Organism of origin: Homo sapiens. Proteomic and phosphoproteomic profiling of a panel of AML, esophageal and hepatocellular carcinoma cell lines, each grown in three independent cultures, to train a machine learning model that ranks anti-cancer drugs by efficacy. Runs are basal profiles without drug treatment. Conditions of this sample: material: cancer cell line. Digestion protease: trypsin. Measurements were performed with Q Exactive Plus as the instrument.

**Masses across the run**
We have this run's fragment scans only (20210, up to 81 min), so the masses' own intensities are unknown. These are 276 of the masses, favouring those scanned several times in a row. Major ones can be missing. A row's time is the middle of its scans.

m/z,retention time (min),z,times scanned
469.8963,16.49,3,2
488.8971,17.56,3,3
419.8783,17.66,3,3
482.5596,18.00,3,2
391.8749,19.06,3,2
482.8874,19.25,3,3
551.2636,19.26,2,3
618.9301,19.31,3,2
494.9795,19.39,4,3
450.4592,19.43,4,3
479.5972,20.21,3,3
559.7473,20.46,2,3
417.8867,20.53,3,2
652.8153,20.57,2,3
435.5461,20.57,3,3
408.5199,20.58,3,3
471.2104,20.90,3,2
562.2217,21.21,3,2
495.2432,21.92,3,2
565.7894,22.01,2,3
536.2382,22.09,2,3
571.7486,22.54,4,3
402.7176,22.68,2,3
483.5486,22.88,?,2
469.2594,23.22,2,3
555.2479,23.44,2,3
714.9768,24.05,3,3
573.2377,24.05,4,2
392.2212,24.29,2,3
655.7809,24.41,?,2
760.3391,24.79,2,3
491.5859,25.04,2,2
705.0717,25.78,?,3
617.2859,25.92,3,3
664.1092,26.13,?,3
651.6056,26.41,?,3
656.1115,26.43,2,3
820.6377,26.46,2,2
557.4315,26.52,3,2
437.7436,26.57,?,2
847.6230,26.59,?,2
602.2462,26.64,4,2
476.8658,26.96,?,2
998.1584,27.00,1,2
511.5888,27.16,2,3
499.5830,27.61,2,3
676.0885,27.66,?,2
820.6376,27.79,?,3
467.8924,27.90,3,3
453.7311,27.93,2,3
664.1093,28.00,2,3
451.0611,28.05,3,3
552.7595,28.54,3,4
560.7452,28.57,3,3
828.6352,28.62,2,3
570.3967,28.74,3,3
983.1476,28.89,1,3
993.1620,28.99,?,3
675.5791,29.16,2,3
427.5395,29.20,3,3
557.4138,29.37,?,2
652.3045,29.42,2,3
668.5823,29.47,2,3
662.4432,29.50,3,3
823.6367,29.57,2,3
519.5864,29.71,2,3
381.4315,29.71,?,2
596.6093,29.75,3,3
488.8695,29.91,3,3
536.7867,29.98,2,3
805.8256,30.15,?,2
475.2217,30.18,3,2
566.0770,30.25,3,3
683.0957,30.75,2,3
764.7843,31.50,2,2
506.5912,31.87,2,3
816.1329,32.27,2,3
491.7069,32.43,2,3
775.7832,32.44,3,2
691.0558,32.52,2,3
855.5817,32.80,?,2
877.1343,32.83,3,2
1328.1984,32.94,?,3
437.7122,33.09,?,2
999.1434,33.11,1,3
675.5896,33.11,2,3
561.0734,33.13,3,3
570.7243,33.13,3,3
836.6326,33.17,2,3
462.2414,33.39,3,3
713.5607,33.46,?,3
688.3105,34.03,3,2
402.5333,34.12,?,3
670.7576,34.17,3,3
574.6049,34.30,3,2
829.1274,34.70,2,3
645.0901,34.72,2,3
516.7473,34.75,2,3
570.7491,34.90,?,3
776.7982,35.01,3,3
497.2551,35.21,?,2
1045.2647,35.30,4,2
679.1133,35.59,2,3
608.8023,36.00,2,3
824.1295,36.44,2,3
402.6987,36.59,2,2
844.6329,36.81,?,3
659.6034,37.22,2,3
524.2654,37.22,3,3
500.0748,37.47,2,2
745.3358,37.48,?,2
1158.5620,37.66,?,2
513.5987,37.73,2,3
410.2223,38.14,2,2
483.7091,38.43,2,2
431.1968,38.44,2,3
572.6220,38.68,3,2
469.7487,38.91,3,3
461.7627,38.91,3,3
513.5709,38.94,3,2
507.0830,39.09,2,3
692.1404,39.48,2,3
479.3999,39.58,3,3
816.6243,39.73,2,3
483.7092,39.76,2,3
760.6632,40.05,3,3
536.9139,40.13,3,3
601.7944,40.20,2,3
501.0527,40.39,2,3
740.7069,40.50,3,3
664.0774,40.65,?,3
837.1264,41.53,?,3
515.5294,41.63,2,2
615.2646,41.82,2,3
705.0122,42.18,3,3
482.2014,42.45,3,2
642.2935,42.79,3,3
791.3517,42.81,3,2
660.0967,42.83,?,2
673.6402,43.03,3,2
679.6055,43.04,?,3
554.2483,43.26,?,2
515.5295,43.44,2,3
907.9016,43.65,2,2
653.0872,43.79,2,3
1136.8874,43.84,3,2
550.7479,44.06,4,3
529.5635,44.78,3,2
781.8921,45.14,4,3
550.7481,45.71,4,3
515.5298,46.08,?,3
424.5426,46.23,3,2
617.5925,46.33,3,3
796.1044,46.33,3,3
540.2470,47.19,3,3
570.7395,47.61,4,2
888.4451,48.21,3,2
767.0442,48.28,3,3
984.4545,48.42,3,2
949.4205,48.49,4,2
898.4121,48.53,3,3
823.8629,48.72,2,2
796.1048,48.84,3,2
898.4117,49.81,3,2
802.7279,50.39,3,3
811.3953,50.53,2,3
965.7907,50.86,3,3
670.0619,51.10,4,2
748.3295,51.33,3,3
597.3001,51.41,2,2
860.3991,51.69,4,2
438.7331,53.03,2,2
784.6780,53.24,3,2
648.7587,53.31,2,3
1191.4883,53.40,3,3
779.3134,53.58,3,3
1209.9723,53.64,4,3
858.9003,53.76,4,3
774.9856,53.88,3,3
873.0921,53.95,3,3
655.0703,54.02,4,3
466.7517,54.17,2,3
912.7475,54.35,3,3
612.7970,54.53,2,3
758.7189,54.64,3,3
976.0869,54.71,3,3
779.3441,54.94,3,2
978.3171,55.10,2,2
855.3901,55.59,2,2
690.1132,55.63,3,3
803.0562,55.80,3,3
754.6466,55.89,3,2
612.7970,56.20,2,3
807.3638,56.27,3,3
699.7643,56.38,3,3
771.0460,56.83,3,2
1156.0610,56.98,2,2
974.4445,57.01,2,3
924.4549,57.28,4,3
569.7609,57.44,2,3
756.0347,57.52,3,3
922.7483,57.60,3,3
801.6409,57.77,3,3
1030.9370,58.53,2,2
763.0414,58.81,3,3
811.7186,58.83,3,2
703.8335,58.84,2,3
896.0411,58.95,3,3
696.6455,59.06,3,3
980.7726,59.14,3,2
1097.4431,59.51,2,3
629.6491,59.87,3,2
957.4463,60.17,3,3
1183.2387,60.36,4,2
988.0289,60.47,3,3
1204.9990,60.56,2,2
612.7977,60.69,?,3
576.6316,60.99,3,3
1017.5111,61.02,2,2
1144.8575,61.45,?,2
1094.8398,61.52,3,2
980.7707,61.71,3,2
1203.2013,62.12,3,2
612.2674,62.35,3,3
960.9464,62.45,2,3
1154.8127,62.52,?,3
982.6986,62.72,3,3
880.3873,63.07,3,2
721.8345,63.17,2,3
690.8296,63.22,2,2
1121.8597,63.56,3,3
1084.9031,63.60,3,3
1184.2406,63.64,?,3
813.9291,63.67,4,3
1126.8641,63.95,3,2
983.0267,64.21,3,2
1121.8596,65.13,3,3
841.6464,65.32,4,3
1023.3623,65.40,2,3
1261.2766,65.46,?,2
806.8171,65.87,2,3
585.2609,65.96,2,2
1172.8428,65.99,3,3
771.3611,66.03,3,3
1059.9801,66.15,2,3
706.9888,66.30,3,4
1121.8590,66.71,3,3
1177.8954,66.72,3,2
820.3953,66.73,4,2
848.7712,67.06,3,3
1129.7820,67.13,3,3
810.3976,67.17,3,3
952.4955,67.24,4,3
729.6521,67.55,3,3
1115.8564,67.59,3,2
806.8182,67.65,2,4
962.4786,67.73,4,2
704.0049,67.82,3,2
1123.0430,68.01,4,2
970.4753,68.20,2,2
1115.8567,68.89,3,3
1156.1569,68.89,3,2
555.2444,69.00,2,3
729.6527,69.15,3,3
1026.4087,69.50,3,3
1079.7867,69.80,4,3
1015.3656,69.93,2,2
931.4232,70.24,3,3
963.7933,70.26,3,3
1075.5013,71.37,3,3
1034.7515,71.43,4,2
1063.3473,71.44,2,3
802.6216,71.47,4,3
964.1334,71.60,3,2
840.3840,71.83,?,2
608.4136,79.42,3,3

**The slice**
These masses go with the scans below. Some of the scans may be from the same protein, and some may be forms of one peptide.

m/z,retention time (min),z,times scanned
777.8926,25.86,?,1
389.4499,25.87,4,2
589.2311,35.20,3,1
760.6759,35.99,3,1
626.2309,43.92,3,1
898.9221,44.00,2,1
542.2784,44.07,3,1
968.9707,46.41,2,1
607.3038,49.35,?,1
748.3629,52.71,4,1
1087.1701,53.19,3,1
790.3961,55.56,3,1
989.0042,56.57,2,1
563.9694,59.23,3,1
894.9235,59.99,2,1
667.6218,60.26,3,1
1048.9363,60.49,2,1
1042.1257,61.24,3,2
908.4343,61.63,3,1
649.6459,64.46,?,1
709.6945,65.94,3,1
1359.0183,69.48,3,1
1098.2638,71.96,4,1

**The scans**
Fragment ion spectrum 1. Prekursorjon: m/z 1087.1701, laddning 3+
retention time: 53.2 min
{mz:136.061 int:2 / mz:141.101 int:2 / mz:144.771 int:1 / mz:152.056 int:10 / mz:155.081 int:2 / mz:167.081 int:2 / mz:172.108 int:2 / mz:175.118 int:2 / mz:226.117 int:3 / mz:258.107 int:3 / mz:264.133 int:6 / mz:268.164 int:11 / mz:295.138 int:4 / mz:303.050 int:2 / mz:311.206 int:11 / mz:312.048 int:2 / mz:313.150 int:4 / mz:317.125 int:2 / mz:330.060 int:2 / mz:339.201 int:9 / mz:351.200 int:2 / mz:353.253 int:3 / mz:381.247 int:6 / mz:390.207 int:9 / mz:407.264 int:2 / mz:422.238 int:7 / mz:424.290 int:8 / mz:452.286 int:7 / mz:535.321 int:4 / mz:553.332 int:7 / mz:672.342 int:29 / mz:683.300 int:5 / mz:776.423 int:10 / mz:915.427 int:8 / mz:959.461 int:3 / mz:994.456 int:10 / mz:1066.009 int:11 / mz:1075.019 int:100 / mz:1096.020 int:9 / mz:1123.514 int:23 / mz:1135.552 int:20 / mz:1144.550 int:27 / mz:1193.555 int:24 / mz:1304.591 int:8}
Annotated peaks:
y1	175.118
y6	672.342
y21^2	1193.555
b3	226.117
b4	339.201
b5	452.286
b6	553.332
y9-98	915.427
y20-98^2	1096.020
y21-98^2	1144.550
b6-18	535.321
b9-98	776.423
a2	141.101
a4	311.206
a5	424.290
int(PGL)	268.164
int(PGLI)	381.247
Sequences that fit:
1) APGLITPGS(ph)PPPAQQNQYVHISSS(ph)PQNTGR - low
2) APGLITPGS(ph)PPPAQQNQYVHIS(ph)SSPQNTGR - very low
3) APGLITPGS(ph)PPPAQQNQYVHISS(ph)SPQNTGR - very low
Protein: Ataxin-1 (ATXN1, P54253)

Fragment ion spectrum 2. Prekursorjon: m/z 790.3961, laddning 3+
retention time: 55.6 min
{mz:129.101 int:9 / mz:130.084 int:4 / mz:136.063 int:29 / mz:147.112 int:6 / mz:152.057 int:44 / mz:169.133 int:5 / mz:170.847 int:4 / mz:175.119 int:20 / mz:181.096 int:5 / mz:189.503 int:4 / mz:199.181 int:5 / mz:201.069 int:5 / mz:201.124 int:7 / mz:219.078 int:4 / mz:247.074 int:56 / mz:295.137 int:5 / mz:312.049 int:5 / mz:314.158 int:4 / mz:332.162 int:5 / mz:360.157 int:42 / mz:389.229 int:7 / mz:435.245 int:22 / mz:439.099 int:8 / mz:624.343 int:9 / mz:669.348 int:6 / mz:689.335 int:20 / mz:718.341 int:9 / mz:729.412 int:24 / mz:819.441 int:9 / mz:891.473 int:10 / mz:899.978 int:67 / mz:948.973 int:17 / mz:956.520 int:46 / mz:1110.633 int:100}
Annotated peaks: -
Sequences that fit: no peptide assigned

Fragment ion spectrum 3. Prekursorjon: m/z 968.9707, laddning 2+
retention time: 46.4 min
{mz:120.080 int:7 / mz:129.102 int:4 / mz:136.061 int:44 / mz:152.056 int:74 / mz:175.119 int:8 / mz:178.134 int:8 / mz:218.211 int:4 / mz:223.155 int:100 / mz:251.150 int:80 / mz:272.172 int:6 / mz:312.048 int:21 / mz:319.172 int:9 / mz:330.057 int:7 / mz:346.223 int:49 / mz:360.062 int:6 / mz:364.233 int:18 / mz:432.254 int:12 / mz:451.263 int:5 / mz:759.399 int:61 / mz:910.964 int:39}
Annotated peaks:
y1	175.119
y3	319.172
y4	432.254
y7	759.399
b2	251.150
b3	364.233
b4	451.263
b3-18	346.223
a2	223.155
Sequences that fit:
1) HIISATSLSTS(ph)PTELGSR - low
2) HIISATSLS(ph)TSPTELGSR - very low
3) HIISATS(ph)LSTSPTELGSR - very low
4) HIISAT(ph)SLSTSPTELGSR - very low
Protein: Protein PRRC2B (PRRC2B, Q5JSZ5)

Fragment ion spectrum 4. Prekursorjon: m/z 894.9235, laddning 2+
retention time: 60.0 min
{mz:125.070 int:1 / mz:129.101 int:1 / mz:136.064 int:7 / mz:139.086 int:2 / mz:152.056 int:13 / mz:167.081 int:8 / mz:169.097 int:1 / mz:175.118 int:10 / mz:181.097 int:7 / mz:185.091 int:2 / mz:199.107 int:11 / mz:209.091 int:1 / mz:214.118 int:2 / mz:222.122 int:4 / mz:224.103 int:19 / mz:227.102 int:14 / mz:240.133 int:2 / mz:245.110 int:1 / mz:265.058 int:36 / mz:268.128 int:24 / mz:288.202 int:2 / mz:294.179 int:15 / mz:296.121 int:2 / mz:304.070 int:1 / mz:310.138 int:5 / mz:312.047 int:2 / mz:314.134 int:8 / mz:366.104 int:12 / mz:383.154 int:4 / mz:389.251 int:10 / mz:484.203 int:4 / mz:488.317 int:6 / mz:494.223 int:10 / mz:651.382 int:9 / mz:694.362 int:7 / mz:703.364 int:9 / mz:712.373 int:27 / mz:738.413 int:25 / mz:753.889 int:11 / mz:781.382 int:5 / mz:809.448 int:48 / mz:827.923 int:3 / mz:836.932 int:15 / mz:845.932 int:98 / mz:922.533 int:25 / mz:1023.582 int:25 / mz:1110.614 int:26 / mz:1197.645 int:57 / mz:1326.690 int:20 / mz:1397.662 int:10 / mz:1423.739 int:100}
Annotated peaks:
y1	175.118
y2	288.202
y3	389.251
y4	488.317
y5	651.382
y6	738.413
y7	809.448
y8	922.533
y9	1023.582
y10	1110.614
y11	1197.645
y12	1326.690
y13	1423.739
y13^2	712.373
b2	265.058
b3	366.104
y13-18^2	703.364
y14-18^2	753.889
b2-98	167.081
b3-98	268.128
b5-98	494.223
precursor-98^2	845.932
int(PT-18)	181.097
int(PT)	199.107
int(PE-18)	209.091
int(PE)	227.102
int(PES-18)	296.121
int(PES)	314.134
Sequences that fit:
1) S(ph)PTPESSTIASYVTLR - low
2) SPT(ph)PESSTIASYVTLR - low
Protein: Pleckstrin homology domain-containing family A member 5 (PLEKHA5, Q9HAU0)

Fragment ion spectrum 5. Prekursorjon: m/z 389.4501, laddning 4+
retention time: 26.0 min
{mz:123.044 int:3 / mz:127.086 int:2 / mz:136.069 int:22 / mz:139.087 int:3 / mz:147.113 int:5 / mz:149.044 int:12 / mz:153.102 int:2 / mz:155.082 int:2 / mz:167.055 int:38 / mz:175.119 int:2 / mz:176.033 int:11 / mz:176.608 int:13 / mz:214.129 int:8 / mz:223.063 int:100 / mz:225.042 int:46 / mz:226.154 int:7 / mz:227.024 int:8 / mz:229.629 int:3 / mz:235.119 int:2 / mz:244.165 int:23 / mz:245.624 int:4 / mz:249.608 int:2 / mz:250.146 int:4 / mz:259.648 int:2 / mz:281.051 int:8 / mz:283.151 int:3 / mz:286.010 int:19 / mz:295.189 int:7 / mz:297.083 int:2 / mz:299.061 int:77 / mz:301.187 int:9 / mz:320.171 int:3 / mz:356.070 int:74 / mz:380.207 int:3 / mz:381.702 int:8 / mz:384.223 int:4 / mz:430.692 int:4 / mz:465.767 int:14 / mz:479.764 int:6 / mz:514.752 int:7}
Annotated peaks:
y1	147.113
y2	244.165
y5^2	250.146
b2	214.129
b7^2	430.692
y2-18	226.154
y4-18	384.223
b3-98	283.151
b4-98	380.207
b7-98^2	381.702
b9-98^2	479.764
Sequences that fit:
1) GRS(ph)PPERPVPGTPK - high
Protein: Microtubule cross-linking factor 1 (MTCL1, Q9Y4B5)

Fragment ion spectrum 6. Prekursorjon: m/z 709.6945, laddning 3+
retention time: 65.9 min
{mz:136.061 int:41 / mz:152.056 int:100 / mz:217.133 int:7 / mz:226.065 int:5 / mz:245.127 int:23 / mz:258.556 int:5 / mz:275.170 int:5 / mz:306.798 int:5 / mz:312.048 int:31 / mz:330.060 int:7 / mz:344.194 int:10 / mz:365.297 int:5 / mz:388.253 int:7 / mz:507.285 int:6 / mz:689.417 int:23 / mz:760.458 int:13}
Annotated peaks:
y2	275.170
y3	388.253
y6	689.417
y7	760.458
y10-98^2	507.285
Sequences that fit:
1) LSPFVLSAGSGS(ph)PSATSILQK - moderate
2) LS(ph)PFVLSAGSGSPSATSILQK - very low
Protein: Synergin gamma (SYNRG, Q9UMZ2), if the peptide is right

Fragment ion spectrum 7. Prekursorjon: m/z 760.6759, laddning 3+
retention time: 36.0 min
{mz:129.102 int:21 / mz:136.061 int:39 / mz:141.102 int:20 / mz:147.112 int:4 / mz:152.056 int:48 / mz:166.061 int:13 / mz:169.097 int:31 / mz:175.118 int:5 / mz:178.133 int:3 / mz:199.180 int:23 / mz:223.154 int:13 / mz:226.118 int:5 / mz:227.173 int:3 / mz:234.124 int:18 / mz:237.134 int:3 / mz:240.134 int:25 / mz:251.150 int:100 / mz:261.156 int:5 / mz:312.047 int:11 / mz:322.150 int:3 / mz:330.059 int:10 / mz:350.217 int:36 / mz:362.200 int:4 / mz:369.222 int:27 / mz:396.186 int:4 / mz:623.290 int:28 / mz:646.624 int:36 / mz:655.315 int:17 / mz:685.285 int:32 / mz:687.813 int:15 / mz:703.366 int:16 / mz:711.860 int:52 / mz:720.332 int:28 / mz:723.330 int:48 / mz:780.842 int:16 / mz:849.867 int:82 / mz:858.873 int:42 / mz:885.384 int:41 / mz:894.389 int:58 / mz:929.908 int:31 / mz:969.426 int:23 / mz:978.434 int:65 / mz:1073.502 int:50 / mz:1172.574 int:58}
Annotated peaks:
y1	175.118
y3	369.222
y12^2	623.290
y13^2	687.813
y14^2	723.330
y15^2	780.842
y20^3	685.285
b2	227.173
b7	720.332
y17-98^2	858.873
y18-98^2	894.389
y19-98^2	929.908
y20-98^2	978.434
a2	199.180
int(PAA)	240.134
Sequences that fit:
1) LLPAAS(ph)SDAESGTGSSDREPPR - low
2) LLPAASS(ph)DAESGTGSSDREPPR - low
Protein: Microtubule cross-linking factor 1 (MTCL1, Q9Y4B5)

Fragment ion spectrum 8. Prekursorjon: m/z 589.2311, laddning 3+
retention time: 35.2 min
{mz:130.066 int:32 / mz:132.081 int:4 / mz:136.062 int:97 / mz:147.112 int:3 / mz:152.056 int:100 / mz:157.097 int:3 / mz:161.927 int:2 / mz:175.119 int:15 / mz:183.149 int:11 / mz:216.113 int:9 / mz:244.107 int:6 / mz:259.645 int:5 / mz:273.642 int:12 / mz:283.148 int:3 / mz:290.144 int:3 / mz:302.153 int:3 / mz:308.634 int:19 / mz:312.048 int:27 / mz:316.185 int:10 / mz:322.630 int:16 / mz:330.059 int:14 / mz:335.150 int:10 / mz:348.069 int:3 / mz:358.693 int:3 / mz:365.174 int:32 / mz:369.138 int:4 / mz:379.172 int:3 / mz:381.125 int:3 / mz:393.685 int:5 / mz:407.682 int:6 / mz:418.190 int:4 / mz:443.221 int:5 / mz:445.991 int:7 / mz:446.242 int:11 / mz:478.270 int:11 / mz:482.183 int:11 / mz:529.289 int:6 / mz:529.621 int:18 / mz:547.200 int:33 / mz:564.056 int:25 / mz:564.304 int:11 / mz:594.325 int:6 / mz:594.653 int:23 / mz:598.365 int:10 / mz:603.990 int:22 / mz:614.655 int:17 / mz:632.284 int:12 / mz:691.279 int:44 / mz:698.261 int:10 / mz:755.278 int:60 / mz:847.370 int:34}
Annotated peaks:
y1	175.119
y2	335.150
y3	482.183
y5	698.261
y6	755.278
b3	381.125
y6-64	691.279
y6-18^2	369.138
y8-64	847.370
b3-98	283.148
b5-98	547.200
b6-98^2	322.630
b7-98^2	379.172
b8-98^2	407.682
Sequences that fit:
1) GRS(ph)PS(ph)PIGVGSEM(ox)C(cam)R - very high
Protein: Microtubule cross-linking factor 1 (MTCL1, Q9Y4B5)

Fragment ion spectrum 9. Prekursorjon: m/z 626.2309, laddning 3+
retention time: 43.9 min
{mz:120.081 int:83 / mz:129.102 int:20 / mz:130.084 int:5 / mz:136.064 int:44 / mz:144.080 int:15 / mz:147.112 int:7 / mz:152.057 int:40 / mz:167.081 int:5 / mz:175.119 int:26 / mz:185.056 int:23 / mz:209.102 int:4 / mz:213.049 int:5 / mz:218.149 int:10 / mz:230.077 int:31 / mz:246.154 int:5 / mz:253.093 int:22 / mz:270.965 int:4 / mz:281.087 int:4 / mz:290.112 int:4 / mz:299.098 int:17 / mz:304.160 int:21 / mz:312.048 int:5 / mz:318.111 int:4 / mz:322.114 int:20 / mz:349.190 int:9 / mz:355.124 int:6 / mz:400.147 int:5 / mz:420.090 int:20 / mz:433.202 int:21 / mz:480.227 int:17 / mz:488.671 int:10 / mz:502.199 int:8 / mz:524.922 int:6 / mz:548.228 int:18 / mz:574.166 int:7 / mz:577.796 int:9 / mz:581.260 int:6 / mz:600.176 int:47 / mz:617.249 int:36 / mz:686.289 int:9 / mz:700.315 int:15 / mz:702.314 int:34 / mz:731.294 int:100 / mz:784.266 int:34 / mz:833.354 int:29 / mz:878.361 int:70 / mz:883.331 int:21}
Annotated peaks:
y1	175.119
y2	304.160
y3	433.202
y4	548.228
y7^2	488.671
b2	253.093
b3	420.090
y5-98	617.249
y6-98	731.294
y7-98	878.361
y10-98^2	581.260
b3-98	322.114
b5-18	600.176
b7-18	784.266
b8-18	883.331
imm(F)	120.081
Sequences that fit:
1) DHS(ph)PTPSVFNS(ph)DEER - very high
Protein: Pre-mRNA 3'-end-processing factor FIP1 (FIP1L1, Q6UN15)

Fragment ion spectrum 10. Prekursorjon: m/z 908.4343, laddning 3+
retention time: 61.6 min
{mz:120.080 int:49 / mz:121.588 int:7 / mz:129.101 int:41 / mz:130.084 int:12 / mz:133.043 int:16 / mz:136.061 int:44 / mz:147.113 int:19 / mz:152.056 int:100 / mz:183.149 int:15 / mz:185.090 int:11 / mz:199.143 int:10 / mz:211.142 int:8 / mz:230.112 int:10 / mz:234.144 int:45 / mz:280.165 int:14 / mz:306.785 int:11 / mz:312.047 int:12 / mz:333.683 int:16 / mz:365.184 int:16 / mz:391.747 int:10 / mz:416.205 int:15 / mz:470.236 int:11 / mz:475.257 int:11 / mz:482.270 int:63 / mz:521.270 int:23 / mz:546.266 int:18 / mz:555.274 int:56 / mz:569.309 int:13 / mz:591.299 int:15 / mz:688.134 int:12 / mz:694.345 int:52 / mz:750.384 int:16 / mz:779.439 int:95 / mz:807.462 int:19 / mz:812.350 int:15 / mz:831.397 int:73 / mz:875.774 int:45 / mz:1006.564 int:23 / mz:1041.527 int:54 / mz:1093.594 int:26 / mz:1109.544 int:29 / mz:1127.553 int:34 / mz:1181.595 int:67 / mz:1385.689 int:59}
Annotated peaks:
y1	147.113
y2	234.144
y3	365.184
y6	694.345
y7	831.397
y7^2	416.205
y9	1041.527
y9^2	521.270
b4	482.270
b5	569.309
b6^2	333.683
b7	779.439
b8^2	470.236
b10	1127.553
y1-18	129.101
y1-17	130.084
y11-98	1181.595
y11-98^2	591.299
y13-98	1385.689
b10-18	1109.544
b10-18^2	555.274
precursor-98^3	875.774
int(PL-28)	183.149
int(SP)	185.090
int(PL)	211.142
imm(F)	120.080
imm(C(cam))	133.043
Sequences that fit:
1) RPLDSPLC(cam)TSLGFAS(ph)PLHSLEMSK - very high
Protein: Microtubule cross-linking factor 1 (MTCL1, Q9Y4B5)

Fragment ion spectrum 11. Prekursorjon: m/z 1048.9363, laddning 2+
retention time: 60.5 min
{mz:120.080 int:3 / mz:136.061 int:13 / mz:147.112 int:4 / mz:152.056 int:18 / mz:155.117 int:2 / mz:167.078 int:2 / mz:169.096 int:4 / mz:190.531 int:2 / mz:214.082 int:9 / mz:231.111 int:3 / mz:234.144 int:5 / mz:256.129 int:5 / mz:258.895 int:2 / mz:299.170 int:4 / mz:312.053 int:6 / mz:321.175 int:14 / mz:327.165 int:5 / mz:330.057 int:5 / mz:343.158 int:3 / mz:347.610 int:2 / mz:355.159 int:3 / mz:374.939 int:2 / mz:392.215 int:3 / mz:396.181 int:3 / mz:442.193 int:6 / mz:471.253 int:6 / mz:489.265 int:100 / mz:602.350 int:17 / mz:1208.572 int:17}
Annotated peaks:
y1	147.112
y2	234.144
y3	321.175
y4	392.215
y5	489.265
y6	602.350
y11	1208.572
b3	312.053
y5-18	471.253
b3-98	214.082
b4-98	327.165
b5-98	442.193
int(PA)	169.096
int(PAS)	256.129
int(PASS)	343.158
imm(F)	120.080
Sequences that fit:
1) SGS(ph)LDDSFSDFQELPASSK - moderate
2) S(ph)GSLDDSFSDFQELPASSK - very low
Protein: Synergin gamma (SYNRG, Q9UMZ2)

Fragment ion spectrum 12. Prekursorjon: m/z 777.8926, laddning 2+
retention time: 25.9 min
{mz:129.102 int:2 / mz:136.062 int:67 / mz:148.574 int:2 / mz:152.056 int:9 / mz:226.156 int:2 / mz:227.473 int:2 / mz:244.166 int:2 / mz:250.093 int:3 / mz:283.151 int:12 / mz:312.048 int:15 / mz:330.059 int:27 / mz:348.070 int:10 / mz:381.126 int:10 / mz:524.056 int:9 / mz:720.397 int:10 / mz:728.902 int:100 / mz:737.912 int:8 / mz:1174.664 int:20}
Annotated peaks:
y2	244.166
y11	1174.664
b3	381.126
y1-18	129.102
y2-18	226.156
b3-98	283.151
precursor-98^2	728.902
Sequences that fit:
1) GRS(ph)PPERPVPGTPK - low
Protein: Microtubule cross-linking factor 1 (MTCL1, Q9Y4B5), if the peptide is right

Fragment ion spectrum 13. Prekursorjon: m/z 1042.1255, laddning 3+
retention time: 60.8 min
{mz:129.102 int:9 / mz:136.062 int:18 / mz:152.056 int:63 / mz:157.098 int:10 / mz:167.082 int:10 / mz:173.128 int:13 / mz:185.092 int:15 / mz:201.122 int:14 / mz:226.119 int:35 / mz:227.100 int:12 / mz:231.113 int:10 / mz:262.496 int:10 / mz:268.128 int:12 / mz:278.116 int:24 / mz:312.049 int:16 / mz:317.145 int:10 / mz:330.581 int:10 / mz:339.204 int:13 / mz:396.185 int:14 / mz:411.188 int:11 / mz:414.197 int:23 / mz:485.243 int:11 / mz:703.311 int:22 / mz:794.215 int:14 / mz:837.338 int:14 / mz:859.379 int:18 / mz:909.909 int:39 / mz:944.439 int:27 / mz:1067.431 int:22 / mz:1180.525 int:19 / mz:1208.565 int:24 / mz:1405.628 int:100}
Annotated peaks:
y2	278.116
y7	837.338
y9	1067.431
y10	1180.525
y12	1405.628
y12^2	703.311
y16^2	909.909
b2	201.122
b13-98	1208.565
a2	173.128
int(SP-28)	157.098
int(SP-18)	167.082
int(SP)	185.092
int(QP)	226.119
int(PE)	227.100
int(STQ)	317.145
int(PQL)	339.204
int(PSTQ)	414.197
Sequences that fit:
1) SLSPS(ph)PESSASPVPSTQPQLTEGSHFMC(cam)V - very low
2) SLSPSPESSAS(ph)PVPSTQPQLTEGSHFMC(cam)V - very low
3) SLS(ph)PSPESSASPVPSTQPQLTEGSHFMC(cam)V - very low
4) SLSPSPESS(ph)ASPVPSTQPQLTEGSHFMC(cam)V - very low
Protein: Pleckstrin homology domain-containing family A member 5 (PLEKHA5, Q9HAU0)

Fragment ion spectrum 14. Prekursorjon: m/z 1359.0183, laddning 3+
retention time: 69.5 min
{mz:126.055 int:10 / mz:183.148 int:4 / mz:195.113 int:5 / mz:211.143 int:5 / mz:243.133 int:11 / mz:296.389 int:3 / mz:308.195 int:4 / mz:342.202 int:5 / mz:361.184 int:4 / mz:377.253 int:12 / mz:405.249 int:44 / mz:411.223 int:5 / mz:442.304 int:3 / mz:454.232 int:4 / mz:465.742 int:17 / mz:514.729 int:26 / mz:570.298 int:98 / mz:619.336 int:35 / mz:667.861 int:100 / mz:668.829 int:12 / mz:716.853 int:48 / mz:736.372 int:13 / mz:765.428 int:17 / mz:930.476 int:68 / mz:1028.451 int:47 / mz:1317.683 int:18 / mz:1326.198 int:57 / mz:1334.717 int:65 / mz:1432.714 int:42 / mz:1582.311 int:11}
Annotated peaks:
y6	570.298
y10	1028.451
y10^2	514.729
y14	1432.714
y14^2	716.853
b2	243.133
b3	342.202
y8-98	736.372
y10-98	930.476
y10-98^2	465.742
y13-98^2	619.336
y14-98	1334.717
y14-98^2	667.861
y27-98^2	1326.198
b4-18	411.223
int(PL-28)	183.148
int(PP)	195.113
int(PL)	211.143
int(LPP)	308.195
int(LPPP)	405.249
Sequences that fit:
1) LEVSVDGLTLSPDPEERPGAEGAPLLPPPLPPPS(ph)PPGSGR - low
Protein: Golgi resident protein GCP60 (ACBD3, Q9H3P7), if the peptide is right

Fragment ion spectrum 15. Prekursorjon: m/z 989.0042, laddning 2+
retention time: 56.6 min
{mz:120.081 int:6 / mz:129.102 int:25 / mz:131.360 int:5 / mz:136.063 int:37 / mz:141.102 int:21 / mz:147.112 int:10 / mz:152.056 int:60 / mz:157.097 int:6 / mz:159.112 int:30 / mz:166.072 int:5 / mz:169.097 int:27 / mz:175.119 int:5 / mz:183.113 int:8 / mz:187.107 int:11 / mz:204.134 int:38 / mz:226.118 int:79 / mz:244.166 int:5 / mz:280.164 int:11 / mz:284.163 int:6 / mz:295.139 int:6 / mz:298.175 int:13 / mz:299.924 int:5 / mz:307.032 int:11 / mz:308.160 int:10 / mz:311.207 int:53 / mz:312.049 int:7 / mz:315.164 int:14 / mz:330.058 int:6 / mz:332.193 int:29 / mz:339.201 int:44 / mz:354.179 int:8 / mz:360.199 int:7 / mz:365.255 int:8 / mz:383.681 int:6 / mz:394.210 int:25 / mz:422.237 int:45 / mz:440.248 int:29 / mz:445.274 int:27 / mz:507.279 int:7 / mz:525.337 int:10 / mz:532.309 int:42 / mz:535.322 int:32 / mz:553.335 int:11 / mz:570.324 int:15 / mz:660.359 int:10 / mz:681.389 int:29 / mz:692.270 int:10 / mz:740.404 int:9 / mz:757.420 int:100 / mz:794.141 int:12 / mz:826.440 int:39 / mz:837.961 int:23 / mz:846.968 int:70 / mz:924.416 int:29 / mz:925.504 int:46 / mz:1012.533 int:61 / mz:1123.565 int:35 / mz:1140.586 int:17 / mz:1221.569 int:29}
Annotated peaks:
y1	147.112
y2	204.134
y3	332.193
y4	445.274
y5	532.309
y6	660.359
y7	757.420
y8	924.416
b2	187.107
b3	284.163
y1-18	129.102
y3-17	315.164
y8-98	826.440
y9-98	925.504
y10-98	1012.533
y11-98	1140.586
y17-98^2	846.968
b2-18	169.097
b5-18	394.210
a2	159.112
int(PQ)	226.118
int(PAGL)	339.201
int(PAGLT)	440.248
int(PAGLTL)	553.335
Sequences that fit:
1) SVPAGLTLQSVS(ph)PQSLQGK - very high
Protein: Pleckstrin homology domain-containing family A member 5 (PLEKHA5, Q9HAU0)

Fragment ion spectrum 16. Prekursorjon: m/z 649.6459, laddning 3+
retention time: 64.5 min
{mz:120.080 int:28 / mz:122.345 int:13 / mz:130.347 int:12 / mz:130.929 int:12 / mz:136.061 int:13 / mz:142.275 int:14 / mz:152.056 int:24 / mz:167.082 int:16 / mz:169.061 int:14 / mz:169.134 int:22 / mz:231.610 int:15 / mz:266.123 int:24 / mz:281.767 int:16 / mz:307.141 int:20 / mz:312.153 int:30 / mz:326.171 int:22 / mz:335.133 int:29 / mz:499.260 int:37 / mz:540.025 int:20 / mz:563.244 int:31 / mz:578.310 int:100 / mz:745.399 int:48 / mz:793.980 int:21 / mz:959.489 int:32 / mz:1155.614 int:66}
Annotated peaks:
y4	499.260
y6	745.399
y8	959.489
y10	1155.614
y10^2	578.310
b2-18	169.061
int(HQ)	266.123
int(PVD)	312.153
int(PLD)	326.171
imm(F)	120.080
Sequences that fit:
1) EGS(ph)PLDIPVDVFVHQSK - high
Protein: Protein lin-28 homolog B (LIN28B, Q6ZN17)

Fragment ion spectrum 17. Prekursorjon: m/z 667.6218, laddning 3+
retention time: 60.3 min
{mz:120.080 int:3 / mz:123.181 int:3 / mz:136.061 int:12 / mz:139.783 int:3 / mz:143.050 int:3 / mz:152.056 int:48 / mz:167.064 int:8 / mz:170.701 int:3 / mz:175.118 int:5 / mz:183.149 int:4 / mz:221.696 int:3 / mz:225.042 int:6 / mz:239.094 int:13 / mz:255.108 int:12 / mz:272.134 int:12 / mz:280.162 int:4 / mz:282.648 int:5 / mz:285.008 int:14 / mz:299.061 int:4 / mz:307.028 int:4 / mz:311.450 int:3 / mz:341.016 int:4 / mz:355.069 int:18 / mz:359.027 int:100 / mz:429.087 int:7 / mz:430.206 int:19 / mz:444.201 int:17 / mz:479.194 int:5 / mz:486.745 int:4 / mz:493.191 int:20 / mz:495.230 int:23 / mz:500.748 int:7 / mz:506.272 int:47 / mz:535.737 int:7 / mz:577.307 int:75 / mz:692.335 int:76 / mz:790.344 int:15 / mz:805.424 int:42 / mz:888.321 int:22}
Annotated peaks:
y1	175.118
y4	506.272
y5	577.307
y6	692.335
y7	805.424
b2	272.134
b2-17	255.108
b5-98	495.230
b8-98	888.321
b9-98^2	493.191
imm(F)	120.080
Sequences that fit:
1) DRPGS(ph)PES(ph)PLLDAPFSR - very high
Protein: Protein Shroom3 (SHROOM3, Q8TF72)

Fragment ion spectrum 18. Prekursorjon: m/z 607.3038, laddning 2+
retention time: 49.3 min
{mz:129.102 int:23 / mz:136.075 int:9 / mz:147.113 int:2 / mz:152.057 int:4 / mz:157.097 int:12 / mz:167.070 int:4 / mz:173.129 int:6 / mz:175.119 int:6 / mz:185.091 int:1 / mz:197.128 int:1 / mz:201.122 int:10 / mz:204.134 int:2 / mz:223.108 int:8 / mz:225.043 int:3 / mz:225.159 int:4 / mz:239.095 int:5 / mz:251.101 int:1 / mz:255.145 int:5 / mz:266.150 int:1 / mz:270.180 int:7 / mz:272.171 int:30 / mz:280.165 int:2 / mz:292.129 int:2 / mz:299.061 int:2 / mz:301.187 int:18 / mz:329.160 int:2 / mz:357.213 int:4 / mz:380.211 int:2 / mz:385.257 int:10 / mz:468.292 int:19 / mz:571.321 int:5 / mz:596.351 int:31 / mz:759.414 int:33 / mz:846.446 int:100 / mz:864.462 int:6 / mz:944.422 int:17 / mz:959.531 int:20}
Annotated peaks:
y1	175.119
y2	272.171
y3	385.257
y7	944.422
b2	157.097
b3	270.180
b4	357.213
y2-17	255.145
y4-98	468.292
y5-98	596.351
y6-98	759.414
y6-98^2	380.211
y7-98	846.446
y8-98	959.531
a2	129.102
int(IS-28)	173.129
int(IS)	201.122
int(SY-28)	223.108
int(SY)	251.101
int(YQ)	292.129
imm(Y)	136.075
Sequences that fit:
1) GVISYQT(ph)LPR - very high
Protein: Pleckstrin homology domain-containing family A member 5 (PLEKHA5, Q9HAU0)

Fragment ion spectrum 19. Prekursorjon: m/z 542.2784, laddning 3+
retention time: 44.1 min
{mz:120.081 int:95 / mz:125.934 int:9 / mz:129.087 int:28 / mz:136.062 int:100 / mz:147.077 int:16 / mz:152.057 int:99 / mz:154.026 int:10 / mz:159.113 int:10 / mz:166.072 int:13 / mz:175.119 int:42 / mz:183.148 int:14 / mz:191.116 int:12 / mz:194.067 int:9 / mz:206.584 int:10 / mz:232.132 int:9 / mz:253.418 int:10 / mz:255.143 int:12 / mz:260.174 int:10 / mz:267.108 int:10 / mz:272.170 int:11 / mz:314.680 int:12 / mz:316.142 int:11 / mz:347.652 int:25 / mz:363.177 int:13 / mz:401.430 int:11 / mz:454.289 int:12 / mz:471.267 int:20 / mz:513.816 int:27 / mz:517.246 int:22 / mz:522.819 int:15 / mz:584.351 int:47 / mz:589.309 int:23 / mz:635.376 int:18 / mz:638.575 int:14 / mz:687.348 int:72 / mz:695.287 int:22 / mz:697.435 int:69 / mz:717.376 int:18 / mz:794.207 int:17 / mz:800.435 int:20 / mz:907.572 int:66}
Annotated peaks:
y1	175.119
y2	272.170
y4	471.267
y5	584.351
y6	697.435
y8	907.572
y8^2	454.289
y9^2	522.819
y11^2	635.376
y2-17	255.143
a2	147.077
int(PQH)	363.177
Sequences that fit:
1) SST(ph)PQHPLLLAQPR - low
2) SS(ph)TPQHPLLLAQPR - very low
3) S(ph)STPQHPLLLAQPR - very low
Protein: Histone-lysine N-methyltransferase, H3 lysine-79 specific (DOT1L, Q8TEK3)

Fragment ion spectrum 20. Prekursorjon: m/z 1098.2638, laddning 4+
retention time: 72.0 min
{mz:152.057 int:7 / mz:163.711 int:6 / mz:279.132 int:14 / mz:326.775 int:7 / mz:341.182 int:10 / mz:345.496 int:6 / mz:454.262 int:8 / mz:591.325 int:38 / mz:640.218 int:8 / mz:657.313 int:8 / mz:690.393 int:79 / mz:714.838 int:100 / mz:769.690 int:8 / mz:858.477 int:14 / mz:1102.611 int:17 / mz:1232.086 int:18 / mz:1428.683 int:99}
Annotated peaks:
y12	1428.683
y12^2	714.838
b3	341.182
b4	454.262
b5	591.325
b6	690.393
b8	858.477
b10	1102.611
y11-18^2	657.313
Sequences that fit:
1) (ac)-AQVLHVPAPFPGT(ph)PGPAS(ph)PPAFPAKDPDPPYSVETPYGYR - low
2) (ac)-AQVLHVPAPFPGTPGPAS(ph)PPAFPAKDPDPPYSVET(ph)PYGYR - very low
3) (ac)-AQVLHVPAPFPGT(ph)PGPASPPAFPAKDPDPPYSVET(ph)PYGYR - very low
Protein: KN motif and ankyrin repeat domain-containing protein 2 (KANK2, Q63ZY3), if the peptide is right

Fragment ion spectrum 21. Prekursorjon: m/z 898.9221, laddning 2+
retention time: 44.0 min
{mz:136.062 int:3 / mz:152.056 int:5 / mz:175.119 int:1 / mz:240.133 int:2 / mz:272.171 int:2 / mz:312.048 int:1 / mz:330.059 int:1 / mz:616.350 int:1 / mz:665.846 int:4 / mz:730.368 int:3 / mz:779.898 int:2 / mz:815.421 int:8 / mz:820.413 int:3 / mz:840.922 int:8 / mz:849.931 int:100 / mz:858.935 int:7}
Annotated peaks:
y1	175.119
y2	272.171
y5	616.350
y11^2	665.846
y12^2	730.368
y13^2	779.898
y14^2	815.421
b3-98	240.133
precursor-98^2	849.931
Sequences that fit:
1) S(ph)AVEQLC(cam)LAESTRPR - very high
Protein: Pleckstrin homology domain-containing family A member 5 (PLEKHA5, Q9HAU0)

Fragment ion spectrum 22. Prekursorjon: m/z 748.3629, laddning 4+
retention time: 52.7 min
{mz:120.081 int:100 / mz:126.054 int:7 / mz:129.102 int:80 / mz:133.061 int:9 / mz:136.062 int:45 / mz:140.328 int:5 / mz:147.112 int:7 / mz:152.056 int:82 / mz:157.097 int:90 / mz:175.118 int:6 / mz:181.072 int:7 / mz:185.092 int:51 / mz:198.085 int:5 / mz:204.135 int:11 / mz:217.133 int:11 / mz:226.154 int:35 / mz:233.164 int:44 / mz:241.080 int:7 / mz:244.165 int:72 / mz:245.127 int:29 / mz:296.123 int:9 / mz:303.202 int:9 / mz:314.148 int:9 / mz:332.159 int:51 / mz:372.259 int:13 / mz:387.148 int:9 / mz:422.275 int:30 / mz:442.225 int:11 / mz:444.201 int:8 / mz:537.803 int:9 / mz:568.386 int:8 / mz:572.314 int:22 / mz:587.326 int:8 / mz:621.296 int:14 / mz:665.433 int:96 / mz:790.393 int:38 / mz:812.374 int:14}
Annotated peaks:
y1	147.112
y2	244.165
y3	372.259
y5	568.386
y6	665.433
b2	185.092
b3	332.159
y1-18	129.102
y2-18	226.154
y10-98^2	537.803
y11-98^2	621.296
b3-18	314.148
a2	157.097
int(PF-28)	217.133
int(PF)	245.127
int(EEQ)	387.148
int(PPVK)	422.275
imm(F)	120.081
Sequences that fit:
1) SPFIEEQLHTVLEKS(ph)PENS(ph)PPVKPK - high
Protein: Protein Shroom3 (SHROOM3, Q8TF72)

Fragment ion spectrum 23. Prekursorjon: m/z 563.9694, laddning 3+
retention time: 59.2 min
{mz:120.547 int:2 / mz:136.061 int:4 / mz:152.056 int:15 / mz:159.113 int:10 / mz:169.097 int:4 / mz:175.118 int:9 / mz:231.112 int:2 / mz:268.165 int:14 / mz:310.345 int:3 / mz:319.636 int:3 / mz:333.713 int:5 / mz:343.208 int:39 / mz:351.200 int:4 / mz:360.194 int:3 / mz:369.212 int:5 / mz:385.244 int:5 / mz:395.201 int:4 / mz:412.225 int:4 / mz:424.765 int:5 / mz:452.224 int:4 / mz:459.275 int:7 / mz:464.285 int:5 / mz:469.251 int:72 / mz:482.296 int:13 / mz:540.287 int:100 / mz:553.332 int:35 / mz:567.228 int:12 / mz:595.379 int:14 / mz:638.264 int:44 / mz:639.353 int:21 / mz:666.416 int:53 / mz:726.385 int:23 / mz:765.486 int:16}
Annotated peaks:
y1	175.118
y3	343.208
y5	567.228
y6	638.264
y6^2	319.636
b5	482.296
b6	595.379
b7	666.416
b8	765.486
y4-98	412.225
y5-98	469.251
y6-98	540.287
y7-98	639.353
y8-98	726.385
b5-18	464.285
int(PA)	169.097
int(PAV)	268.165
int(PAVT)	369.212
int(AVTL)	385.244
int(PAVTLA)	553.332
Sequences that fit:
1) IPAVTLAVTSVAGS(ph)PAR - very high
Protein: Microtubule cross-linking factor 1 (MTCL1, Q9Y4B5)

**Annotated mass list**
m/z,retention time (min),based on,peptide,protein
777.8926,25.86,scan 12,GRS(ph)PPERPVPGTPK (uncertain),"MTCL1, if the peptide is right"
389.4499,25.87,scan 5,GRS(ph)PPERPVPGTPK,MTCL1
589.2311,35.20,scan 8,GRS(ph)PS(ph)PIGVGSEM(ox)C(cam)R,MTCL1
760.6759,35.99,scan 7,LLPAAS(ph)SDAESGTGSSDREPPR (site uncertain),MTCL1
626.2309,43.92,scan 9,DHS(ph)PTPSVFNS(ph)DEER,FIP1L1
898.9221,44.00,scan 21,S(ph)AVEQLC(cam)LAESTRPR,PLEKHA5
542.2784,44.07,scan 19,SST(ph)PQHPLLLAQPR (site uncertain),DOT1L
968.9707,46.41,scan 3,HIISATSLSTS(ph)PTELGSR (site uncertain),PRRC2B
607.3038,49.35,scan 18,GVISYQT(ph)LPR,PLEKHA5
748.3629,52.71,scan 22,SPFIEEQLHTVLEKS(ph)PENS(ph)PPVKPK,SHROOM3
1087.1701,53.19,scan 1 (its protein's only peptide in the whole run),APGLITPGS(ph)PPPAQQNQYVHISSS(ph)PQNTGR (site uncertain),ATXN1 (rests on one peptide)
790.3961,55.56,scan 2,unassigned,-
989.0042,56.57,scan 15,SVPAGLTLQSVS(ph)PQSLQGK,PLEKHA5
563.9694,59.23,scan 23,IPAVTLAVTSVAGS(ph)PAR,MTCL1
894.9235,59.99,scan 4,S(ph)PTPESSTIASYVTLR (site uncertain),PLEKHA5
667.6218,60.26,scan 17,DRPGS(ph)PES(ph)PLLDAPFSR,SHROOM3
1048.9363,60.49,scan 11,SGS(ph)LDDSFSDFQELPASSK (site uncertain),SYNRG
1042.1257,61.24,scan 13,SLSPS(ph)PESSASPVPSTQPQLTEGSHFMC(cam)V (site uncertain),PLEKHA5
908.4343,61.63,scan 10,RPLDSPLC(cam)TSLGFAS(ph)PLHSLEMSK,MTCL1
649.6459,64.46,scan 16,EGS(ph)PLDIPVDVFVHQSK,LIN28B
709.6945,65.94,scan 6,LSPFVLSAGSGS(ph)PSATSILQK (uncertain),"SYNRG, if the peptide is right"
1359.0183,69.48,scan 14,LEVSVDGLTLSPDPEERPGAEGAPLLPPPLPPPS(ph)PPGSGR (uncertain),"ACBD3, if the peptide is right"
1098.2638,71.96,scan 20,(ac)-AQVLHVPAPFPGT(ph)PGPAS(ph)PPAFPAKDPDPPYSVETPYGYR (only a guess),"KANK2, if the peptide is right"

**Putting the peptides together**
- Scans 4, 13, 15, 18 and 21: 5 peptides of Pleckstrin homology domain-containing family A member 5 (PLEKHA5, Q9HAU0). These scans cover residues 432-441, 596-614, 855-870, 885-899 and 1088-1116 of its 1116 residues.
- Scans 5, 7, 8, 10 and 23: 5 peptides of Microtubule cross-linking factor 1 (MTCL1, Q9Y4B5). These scans cover residues 183-199, 226-247, 304-317, 1574-1597 and 1810-1824 of its 1905 residues. Scan 12 may belong here too.
- Scans 17 and 22: 2 peptides of Protein Shroom3 (SHROOM3, Q8TF72). These scans cover residues 425-449 and 906-922 of its 1996 residues.